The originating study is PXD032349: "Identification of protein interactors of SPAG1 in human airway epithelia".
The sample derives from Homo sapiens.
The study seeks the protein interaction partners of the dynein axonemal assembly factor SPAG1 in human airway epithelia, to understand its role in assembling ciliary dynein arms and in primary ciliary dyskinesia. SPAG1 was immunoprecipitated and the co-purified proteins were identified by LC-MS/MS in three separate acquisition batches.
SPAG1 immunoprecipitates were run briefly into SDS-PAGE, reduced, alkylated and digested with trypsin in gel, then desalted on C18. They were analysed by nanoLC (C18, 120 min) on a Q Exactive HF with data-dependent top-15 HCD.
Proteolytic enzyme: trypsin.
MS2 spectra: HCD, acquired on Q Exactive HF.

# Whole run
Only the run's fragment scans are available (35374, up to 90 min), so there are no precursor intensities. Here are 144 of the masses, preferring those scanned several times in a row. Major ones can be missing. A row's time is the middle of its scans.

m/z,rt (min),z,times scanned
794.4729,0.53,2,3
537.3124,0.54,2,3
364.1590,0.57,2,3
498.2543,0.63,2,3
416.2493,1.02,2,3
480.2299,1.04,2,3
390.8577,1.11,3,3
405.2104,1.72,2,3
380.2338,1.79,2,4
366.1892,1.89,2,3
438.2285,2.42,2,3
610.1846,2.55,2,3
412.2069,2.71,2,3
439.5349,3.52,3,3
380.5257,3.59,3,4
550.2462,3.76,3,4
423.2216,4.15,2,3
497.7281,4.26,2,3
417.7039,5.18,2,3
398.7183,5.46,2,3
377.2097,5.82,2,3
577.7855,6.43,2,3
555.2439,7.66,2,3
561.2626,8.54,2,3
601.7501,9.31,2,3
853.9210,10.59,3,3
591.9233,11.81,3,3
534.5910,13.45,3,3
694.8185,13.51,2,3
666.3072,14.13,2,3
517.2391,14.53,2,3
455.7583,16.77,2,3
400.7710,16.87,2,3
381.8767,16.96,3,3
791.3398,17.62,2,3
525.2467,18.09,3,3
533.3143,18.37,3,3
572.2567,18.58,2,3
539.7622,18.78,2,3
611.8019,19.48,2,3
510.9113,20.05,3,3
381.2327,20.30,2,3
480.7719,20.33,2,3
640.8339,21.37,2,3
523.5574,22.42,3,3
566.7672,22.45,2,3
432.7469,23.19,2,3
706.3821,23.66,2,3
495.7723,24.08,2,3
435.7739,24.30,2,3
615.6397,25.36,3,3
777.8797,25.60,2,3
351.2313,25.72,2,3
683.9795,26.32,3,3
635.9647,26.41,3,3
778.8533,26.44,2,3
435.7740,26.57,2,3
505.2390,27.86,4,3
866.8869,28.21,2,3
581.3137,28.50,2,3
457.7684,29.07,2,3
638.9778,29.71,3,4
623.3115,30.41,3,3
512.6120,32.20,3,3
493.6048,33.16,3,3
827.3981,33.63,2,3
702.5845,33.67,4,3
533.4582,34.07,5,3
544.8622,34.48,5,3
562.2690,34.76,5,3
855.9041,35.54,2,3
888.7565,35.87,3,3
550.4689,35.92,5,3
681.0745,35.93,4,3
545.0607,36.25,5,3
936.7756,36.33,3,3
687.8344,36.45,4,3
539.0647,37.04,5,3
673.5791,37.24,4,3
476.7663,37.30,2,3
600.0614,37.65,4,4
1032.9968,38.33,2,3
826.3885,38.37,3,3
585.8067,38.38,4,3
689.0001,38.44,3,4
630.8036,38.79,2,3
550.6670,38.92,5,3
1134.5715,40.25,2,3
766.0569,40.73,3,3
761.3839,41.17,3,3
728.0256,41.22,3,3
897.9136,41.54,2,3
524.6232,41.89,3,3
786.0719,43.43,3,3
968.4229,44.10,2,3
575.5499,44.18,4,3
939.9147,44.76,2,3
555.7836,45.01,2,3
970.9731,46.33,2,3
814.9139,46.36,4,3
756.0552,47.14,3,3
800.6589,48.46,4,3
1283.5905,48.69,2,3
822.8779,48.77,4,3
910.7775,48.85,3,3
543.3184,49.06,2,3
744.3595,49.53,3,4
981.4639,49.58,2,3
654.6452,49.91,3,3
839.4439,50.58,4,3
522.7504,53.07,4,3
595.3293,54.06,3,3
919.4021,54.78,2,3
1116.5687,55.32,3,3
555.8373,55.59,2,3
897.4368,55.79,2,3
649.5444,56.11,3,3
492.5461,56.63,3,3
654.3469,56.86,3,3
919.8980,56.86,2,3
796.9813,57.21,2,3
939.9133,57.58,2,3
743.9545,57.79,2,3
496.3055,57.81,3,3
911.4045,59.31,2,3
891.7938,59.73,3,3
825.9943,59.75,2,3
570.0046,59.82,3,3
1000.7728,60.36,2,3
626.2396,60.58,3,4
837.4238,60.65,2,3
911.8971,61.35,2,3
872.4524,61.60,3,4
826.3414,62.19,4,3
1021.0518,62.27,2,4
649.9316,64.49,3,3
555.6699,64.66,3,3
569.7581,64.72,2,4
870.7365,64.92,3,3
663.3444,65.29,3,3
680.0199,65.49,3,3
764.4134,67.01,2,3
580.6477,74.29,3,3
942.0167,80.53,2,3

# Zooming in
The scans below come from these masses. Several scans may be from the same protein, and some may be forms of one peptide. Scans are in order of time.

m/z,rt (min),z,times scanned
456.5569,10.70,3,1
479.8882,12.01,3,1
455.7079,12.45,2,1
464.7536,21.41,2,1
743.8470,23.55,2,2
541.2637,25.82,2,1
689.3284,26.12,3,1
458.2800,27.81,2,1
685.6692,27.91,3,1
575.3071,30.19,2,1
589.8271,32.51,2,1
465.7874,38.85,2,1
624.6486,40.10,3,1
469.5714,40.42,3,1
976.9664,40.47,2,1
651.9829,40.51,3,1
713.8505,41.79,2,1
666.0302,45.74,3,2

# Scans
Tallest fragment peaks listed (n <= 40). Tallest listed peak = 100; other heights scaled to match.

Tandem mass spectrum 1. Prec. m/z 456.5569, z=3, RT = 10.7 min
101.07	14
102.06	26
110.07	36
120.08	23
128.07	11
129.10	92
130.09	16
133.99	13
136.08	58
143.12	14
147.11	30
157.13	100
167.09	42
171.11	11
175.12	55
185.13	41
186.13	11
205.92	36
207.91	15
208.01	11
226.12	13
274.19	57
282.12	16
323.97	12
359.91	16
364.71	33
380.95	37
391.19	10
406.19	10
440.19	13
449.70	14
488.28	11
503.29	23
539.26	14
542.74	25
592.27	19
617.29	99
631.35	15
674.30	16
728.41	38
Hits:
  ALVADSH[Carbamidomethyl]PESER (0.70)
Protein: Spectrin beta chain, non-erythrocytic 1 (SPTBN1, Q01082), if the peptide is right
Fragment annotation: imm. E 102.06, imm. H 110.07, a2 157.13, y1 175.12, b2 185.13, y3 391.19, y6(2+) 406.19, y7(2+) 449.70, y9(2+) 542.74, y10(2+) 592.27, y5 617.29

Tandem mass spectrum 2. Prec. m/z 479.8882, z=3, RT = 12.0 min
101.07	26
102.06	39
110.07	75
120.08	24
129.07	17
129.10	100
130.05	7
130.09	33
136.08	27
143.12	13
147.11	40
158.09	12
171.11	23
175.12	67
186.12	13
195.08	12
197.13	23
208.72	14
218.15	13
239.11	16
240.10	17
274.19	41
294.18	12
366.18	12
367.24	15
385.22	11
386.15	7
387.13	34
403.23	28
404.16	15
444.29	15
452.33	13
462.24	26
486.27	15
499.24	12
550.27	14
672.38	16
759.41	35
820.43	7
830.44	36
Hits:
  QQM[Oxidation]LENQM[Oxidation]EVR (0.99)
Protein: Spectrin beta chain, non-erythrocytic 1 (SPTBN1, Q01082)
Fragment annotation: a1 101.07, imm. E 102.06, y1-NH3 158.09, y1 175.12, b2-H2O 239.11, b2-NH3 240.10, y2 274.19, y3-H2O 385.22, b3-H2O 386.15, b3-NH3 387.13, y3 403.23, b3 404.16, y4-CH4SO 486.27, b4-H2O 499.24, y4 550.27

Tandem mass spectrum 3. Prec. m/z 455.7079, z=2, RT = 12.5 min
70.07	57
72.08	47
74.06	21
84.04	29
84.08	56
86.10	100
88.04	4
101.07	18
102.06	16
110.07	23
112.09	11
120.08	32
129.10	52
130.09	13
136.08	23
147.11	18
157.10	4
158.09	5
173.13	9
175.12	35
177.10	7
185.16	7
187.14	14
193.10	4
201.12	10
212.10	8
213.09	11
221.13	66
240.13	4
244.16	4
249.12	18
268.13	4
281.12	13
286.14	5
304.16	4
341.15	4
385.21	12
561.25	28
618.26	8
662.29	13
Hits:
  TFTPC[Carbamidomethyl]ER (0.95)
Protein: Unconventional myosin-X (MYO10, Q9HD67)
Fragment annotation: imm. P 70.07, a1 74.06, imm. E-H2O 84.04, imm. E 102.06, imm. R-NH3 112.09, imm. F 120.08, y1-NH3 158.09, y1 175.12, a2 221.13, b2 249.12, y4(2+) 281.12, y2 304.16, y4 561.25, y5 662.29

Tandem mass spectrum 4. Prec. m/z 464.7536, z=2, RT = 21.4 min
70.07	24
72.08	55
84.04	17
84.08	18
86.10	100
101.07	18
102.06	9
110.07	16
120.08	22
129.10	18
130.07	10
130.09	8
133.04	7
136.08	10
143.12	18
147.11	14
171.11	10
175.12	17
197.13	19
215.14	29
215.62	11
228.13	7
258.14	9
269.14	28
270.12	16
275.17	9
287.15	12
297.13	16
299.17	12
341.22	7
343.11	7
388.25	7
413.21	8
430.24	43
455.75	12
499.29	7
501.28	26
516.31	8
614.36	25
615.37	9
Hits:
  QWLAPASR (0.99)
Protein: Tight junction protein ZO-3 (TJP3, O95049)
Fragment annotation: imm. P 70.07, imm. Q-NH3 84.04, imm. L/I 86.10, a1 101.07, y1 175.12, y4(2+) 215.62, a2 287.15, b2-H2O 297.13, y6-NH3(2+) 299.17, y4-NH3 413.21, y4 430.24, precursor-H2O(2+) 455.75, y5 501.28, y6 614.36

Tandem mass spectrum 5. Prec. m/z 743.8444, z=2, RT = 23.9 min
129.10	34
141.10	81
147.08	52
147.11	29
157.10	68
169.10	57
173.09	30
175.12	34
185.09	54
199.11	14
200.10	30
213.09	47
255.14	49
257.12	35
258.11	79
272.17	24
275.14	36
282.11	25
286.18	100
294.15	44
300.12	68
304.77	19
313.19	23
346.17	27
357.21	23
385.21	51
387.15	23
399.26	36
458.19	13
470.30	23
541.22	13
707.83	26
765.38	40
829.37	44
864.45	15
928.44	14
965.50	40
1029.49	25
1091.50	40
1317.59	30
Hits:
  SPDSATVSGYDIM[Oxidation]K (0.90)
Protein: Myosin phosphatase Rho-interacting protein (MPRIP, Q6WCQ1)
Fragment annotation: y1-H2O 129.10, y1 147.11, a2 157.10, b2 185.09, b3-H2O 282.11, y2 294.15, b3 300.12, b4 387.15, b5 458.19, b6-H2O 541.22, y7-CH4SO 765.38, y7 829.37, y8-CH4SO 864.45, y8 928.44, y9-CH4SO 965.50, y9 1029.49

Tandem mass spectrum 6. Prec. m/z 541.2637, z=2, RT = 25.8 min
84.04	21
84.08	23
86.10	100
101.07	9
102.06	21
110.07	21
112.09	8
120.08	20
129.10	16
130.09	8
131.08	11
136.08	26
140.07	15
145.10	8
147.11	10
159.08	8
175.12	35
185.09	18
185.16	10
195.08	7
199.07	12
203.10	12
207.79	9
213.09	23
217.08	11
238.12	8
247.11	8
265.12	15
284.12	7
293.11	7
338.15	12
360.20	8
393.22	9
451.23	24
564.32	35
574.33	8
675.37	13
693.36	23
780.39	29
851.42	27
Hits:
  ETASELLM[Dioxidation]R (0.90)
Protein: Spectrin beta chain, non-erythrocytic 1 (SPTBN1, Q01082)
Fragment annotation: imm. E-H2O 84.04, imm. L/I 86.10, a1 102.06, imm. R-NH3 112.09, AS-CO internal 131.08, AS internal 159.08, y1 175.12, SE-H2O internal 199.07, a2 203.10, b2-H2O 213.09, SE internal 217.08, b3-H2O 284.12, y2 338.15, y3 451.23, y4 564.32, y5 693.36, y6 780.39, y7 851.42

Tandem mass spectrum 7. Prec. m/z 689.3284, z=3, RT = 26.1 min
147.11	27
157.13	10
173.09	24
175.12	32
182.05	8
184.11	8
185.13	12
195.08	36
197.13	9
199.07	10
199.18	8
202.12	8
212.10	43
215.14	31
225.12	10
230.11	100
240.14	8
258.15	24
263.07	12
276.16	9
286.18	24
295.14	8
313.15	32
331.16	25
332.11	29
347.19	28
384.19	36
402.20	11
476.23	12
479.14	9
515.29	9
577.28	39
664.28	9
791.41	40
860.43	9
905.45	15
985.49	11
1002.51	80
Hits:
  TQTAIASEDM[Oxidation]PNTLTEAEK (0.99)
Protein: Spectrin beta chain, non-erythrocytic 1 (SPTBN1, Q01082)
Fragment annotation: y1 147.11, AI-CO internal 157.13, TA internal 173.09, AI internal 185.13, TL-H2O internal 197.13, a2 202.12, b2-H2O 212.10, TL internal 215.14, b2 230.11, y2-H2O 258.15, DM[Oxidation] internal 263.07, y2 276.16, TAI internal 286.18, b3-H2O 313.15, b3 331.16, SED internal 332.11, y3 347.19, b4-H2O 384.19, b4 402.20, y4 476.23, SEDM[Oxidation] internal 479.14, b5 515.29, y5 577.28, y7 791.41, y8 905.45, y9-NH3 985.49, y9 1002.51

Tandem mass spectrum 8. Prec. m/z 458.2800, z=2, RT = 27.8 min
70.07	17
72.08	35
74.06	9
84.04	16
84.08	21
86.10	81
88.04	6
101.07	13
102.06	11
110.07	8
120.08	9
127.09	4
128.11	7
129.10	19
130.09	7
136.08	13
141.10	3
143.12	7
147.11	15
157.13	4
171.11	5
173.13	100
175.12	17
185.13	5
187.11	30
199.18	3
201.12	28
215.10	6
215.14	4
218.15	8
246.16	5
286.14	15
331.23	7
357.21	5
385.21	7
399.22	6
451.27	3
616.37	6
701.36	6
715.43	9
Hits:
  TVVADVLAK (0.99)
Protein: Unconventional myosin-X (MYO10, Q9HD67)
Fragment annotation: imm. V 72.08, a1 74.06, imm. K-NH3 84.08, imm. L/I 86.10, imm. D 88.04, y1-H2O 129.10, y1-NH3 130.09, VA-CO internal 143.12, y1 147.11, LA-CO internal 157.13, VA internal 171.11, a2 173.13, LA internal 185.13, DV-CO internal 187.11, b2 201.12, DV internal 215.10, y2 218.15, VAD internal 286.14, y3 331.23, VVAD internal 385.21, ADVL internal 399.22, y6 616.37, y7 715.43

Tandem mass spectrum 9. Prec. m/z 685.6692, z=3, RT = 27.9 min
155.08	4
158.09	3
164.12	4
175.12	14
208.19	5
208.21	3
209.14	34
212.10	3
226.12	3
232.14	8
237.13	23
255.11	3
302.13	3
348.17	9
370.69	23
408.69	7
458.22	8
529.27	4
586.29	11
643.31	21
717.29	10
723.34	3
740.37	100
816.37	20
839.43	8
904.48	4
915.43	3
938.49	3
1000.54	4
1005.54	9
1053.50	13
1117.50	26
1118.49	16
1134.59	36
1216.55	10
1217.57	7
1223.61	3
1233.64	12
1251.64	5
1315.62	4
Hits:
  DRPGGSM[Oxidation]VVSDVVPGGPAEGR (0.99)
Protein: Tight junction protein ZO-3 (TJP3, O95049)
Fragment annotation: PG internal 155.08, y1-NH3 158.09, y1 175.12, PGG internal 212.10, GPA internal 226.12, y2 232.14, b2-NH3 255.11, VSD internal 302.13, y8(2+) 370.69, b8(2+) 408.69, b9(2+) 458.22, y5 529.27, y6 586.29, y7 643.31, b7 717.29, y8-NH3 723.34, y8 740.37, b8 816.37, y9 839.43, b9 915.43, y10 938.49, b11-CH4SO 1053.50, b11 1117.50, b12 1216.55, b13-CH4SO 1251.64, b13 1315.62

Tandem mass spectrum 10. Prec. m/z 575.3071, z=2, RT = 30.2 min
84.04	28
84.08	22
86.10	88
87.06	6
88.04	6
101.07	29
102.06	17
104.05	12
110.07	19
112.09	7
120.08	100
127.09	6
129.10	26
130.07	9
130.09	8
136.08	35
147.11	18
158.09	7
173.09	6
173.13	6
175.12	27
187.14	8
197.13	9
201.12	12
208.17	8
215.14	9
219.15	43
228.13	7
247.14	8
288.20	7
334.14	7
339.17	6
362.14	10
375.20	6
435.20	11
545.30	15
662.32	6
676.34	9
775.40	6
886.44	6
Hits:
  FVQLNIC[Carbamidomethyl]QK (0.99)
Protein: Unconventional myosin-X (MYO10, Q9HD67)
Fragment annotation: imm. Q-NH3 84.04, imm. K-NH3 84.08, imm. L/I 86.10, imm. N 87.06, imm. Q 101.07, imm. F 120.08, y1-H2O 129.10, y1-NH3 130.09, y1 147.11, a2 219.15, VQ internal 228.13, b2 247.14, b3 375.20, y3 435.20, y5 662.32, y6 775.40, y7-NH3 886.44

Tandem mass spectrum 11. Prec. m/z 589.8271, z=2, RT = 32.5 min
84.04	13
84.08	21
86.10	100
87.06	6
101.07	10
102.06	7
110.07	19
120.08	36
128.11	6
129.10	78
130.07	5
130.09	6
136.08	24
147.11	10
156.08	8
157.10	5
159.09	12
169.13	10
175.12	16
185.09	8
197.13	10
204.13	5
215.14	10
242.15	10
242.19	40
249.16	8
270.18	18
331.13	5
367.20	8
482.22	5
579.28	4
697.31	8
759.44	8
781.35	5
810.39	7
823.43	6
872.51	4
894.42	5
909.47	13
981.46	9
Hits:
  [Carbamidomethyl]-VLVLSQDYGK (0.85)
Protein: Spectrin beta chain, non-erythrocytic 1 (SPTBN1, Q01082)
Fragment annotation: imm. Q-NH3 84.04, imm. K-NH3 84.08, imm. L/I 86.10, imm. Q 101.07, a1 129.10, y1-NH3 130.09, imm. Y 136.08, y1 147.11, b1 157.10, y2 204.13, a2 242.19, b2 270.18, SQD internal 331.13, y3 367.20, y4 482.22, y6 697.31, y7 810.39, y8 909.47

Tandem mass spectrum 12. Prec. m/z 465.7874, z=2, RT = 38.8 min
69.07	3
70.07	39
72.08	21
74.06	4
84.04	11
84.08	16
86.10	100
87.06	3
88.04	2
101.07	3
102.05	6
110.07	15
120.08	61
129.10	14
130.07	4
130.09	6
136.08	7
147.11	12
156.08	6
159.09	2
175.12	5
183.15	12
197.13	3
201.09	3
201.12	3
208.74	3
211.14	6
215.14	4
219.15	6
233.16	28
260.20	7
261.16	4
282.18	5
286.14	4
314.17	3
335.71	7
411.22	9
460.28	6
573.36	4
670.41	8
Hits:
  FIPLAELK (0.99)
Protein: Thymocyte nuclear protein 1 (THYN1, Q9P016)
Fragment annotation: imm. P 70.07, imm. E-H2O 84.04, imm. K-NH3 84.08, imm. L/I 86.10, imm. E 102.05, imm. F 120.08, y1-H2O 129.10, y1-NH3 130.09, y1 147.11, IP-CO internal 183.15, AE internal 201.09, IP internal 211.14, a2 233.16, y2 260.20, b2 261.16, PLA internal 282.18, LAE internal 314.17, y6(2+) 335.71, PLAE internal 411.22, y4 460.28, y5 573.36, y6 670.41

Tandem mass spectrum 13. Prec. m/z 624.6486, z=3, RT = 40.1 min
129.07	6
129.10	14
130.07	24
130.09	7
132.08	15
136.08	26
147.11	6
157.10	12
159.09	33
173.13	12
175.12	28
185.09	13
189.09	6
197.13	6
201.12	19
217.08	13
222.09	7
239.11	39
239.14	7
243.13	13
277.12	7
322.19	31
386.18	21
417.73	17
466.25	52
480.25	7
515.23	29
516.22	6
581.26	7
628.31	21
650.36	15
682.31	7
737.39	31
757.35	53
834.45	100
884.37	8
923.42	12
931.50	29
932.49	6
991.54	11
Hits:
  THFELEPSPPSGLGFTR (0.99)
Protein: Tight junction protein ZO-3 (TJP3, O95049)
Fragment annotation: PS-CO internal 157.10, y1 175.12, PS internal 185.09, b2 239.11, EL internal 243.13, FE internal 277.12, b3 386.18, y8(2+) 417.73, y9(2+) 466.25, y4 480.25, b4 515.23, b5 628.31, y6 650.36, y7 737.39, b6 757.35, y8 834.45, b8-H2O 923.42, y9 931.50

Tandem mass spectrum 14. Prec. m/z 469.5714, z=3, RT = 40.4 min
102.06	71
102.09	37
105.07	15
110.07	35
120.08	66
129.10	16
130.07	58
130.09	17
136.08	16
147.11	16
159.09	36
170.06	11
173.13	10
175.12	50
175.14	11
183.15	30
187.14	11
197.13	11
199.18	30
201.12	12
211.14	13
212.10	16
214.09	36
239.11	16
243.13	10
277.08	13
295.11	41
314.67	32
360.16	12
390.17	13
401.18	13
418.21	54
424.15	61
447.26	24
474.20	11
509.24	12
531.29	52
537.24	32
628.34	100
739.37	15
Hits:
  FM[Oxidation]ELLEPLNER (0.99)
Protein: Spectrin beta chain, non-erythrocytic 1 (SPTBN1, Q01082)
Fragment annotation: imm. E 102.06, imm. F 120.08, y1 175.12, PL-CO internal 183.15, PL internal 211.14, EL internal 243.13, M[Oxidation]E internal 277.08, b2 295.11, y5(2+) 314.67, b3-CH4SO 360.16, M[Oxidation]EL internal 390.17, y3-NH3 401.18, y3 418.21, b3 424.15, a4 509.24, y4 531.29, b4 537.24, y5 628.34, y6-H2O 739.37

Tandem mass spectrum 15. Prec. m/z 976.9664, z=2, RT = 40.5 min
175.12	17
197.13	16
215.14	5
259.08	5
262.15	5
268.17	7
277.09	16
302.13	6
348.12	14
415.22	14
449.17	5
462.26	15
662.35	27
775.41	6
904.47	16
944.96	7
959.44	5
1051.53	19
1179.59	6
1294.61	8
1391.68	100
Hits:
  LTAEM[Oxidation]PDQFEIAETVSR (0.99)
Protein: Tight junction protein ZO-3 (TJP3, O95049)
Fragment annotation: y1 175.12, b2-H2O 197.13, b2 215.14, EM[Oxidation]-H2O internal 259.08, y2 262.15, b3-H2O 268.17, EM[Oxidation] internal 277.09, TAE internal 302.13, AEM[Oxidation] internal 348.12, b4 415.22, y4 462.26, y6 662.35, y8 904.47, precursor-CH4SO(2+) 944.96, y9 1051.53, y10 1179.59, y11 1294.61, y12 1391.68

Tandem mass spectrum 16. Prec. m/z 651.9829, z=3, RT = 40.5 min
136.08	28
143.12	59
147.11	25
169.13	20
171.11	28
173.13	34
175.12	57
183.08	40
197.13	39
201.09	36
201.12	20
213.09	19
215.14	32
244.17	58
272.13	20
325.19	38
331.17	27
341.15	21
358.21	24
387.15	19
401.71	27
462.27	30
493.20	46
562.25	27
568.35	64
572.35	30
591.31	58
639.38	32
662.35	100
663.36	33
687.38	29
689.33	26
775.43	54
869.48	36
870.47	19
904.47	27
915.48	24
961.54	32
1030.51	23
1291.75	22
Hits:
  LTAEM[Oxidation]PDQFEIAETVSR as its M+1 isotope (0.99)
Protein: Tight junction protein ZO-3 (TJP3, O95049)
Fragment annotation: y1 175.12, b2-H2O 197.13, b2 215.14, PDQ internal 341.15, y4 462.27, b5 562.25, y5 591.31, y6 662.35, y7 775.43, y8 904.47

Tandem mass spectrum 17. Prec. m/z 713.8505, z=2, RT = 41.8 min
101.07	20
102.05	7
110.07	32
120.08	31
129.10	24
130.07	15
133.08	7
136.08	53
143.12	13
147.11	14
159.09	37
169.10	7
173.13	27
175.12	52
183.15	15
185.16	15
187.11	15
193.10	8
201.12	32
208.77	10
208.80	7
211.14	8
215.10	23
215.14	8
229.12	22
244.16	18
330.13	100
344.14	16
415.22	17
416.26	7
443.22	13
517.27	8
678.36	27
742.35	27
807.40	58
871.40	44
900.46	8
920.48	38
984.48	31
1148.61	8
Hits:
  VDDLLESYM[Oxidation]GIR (0.99)
Protein: PDZ domain-containing protein GIPC1 (GIPC1, O14908) (or a close relative)
Fragment annotation: imm. E 102.05, imm. Y 136.08, y1 175.12, a2 187.11, b2 215.10, b3 330.13, DDL internal 344.14, a4 415.22, b4 443.22, y6-CH4SO 678.36, y6 742.35, y7-CH4SO 807.40, y7 871.40, y8-CH4SO 920.48, y8 984.48

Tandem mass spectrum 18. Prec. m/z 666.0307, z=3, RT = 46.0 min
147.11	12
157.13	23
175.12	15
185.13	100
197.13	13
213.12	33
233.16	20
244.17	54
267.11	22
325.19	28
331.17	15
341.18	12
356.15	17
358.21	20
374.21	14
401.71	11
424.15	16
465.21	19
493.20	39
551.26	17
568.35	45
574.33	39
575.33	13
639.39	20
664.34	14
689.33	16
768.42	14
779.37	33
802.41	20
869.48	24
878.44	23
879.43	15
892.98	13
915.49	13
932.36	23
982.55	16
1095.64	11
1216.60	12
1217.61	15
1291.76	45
Hits: no peptide assigned

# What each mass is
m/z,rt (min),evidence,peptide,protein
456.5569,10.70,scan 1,ALVADSH[Carbamidomethyl]PESER (uncertain),"SPTBN1, if the peptide is right"
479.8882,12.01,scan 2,QQM[Oxidation]LENQM[Oxidation]EVR,SPTBN1
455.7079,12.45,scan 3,TFTPC[Carbamidomethyl]ER,MYO10
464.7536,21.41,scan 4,QWLAPASR,TJP3
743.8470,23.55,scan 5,SPDSATVSGYDIM[Oxidation]K,MPRIP
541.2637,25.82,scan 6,ETASELLM[Dioxidation]R,SPTBN1
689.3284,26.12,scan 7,TQTAIASEDM[Oxidation]PNTLTEAEK,SPTBN1
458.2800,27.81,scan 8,TVVADVLAK,MYO10
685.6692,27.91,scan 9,DRPGGSM[Oxidation]VVSDVVPGGPAEGR,TJP3
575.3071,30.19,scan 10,FVQLNIC[Carbamidomethyl]QK,MYO10
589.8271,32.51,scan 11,[Carbamidomethyl]-VLVLSQDYGK,SPTBN1
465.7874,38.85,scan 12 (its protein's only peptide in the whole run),FIPLAELK,THYN1 (rests on one peptide)
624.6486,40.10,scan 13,THFELEPSPPSGLGFTR,TJP3
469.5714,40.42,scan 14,FM[Oxidation]ELLEPLNER,SPTBN1
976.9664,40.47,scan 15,LTAEM[Oxidation]PDQFEIAETVSR,TJP3
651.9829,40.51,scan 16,LTAEM[Oxidation]PDQFEIAETVSR as its M+1 isotope,TJP3
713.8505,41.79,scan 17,VDDLLESYM[Oxidation]GIR,GIPC1 (or a close relative)
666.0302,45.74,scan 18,unlabelled,-

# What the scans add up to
- Scans 2, 6, 7, 11 and 14: 5 peptides of Spectrin beta chain, non-erythrocytic 1 (SPTBN1, Q01082). These scans cover residues 549-558, 1081-1099, 1262-1270, 1422-1432 and 1467-1477 of its 2364 residues. Scan 1 may belong here too.
- Scans 3, 8 and 10: 3 peptides of Unconventional myosin-X (MYO10, Q9HD67). These scans cover residues 224-232, 1759-1767 and 1870-1876 of its 2058 residues.
- Scans 4, 9, 13, 15 and 16: 4 peptides of Tight junction protein ZO-3 (TJP3, O95049). These scans cover residues 31-51, 482-498, 635-651 and 711-718 of its 919 residues.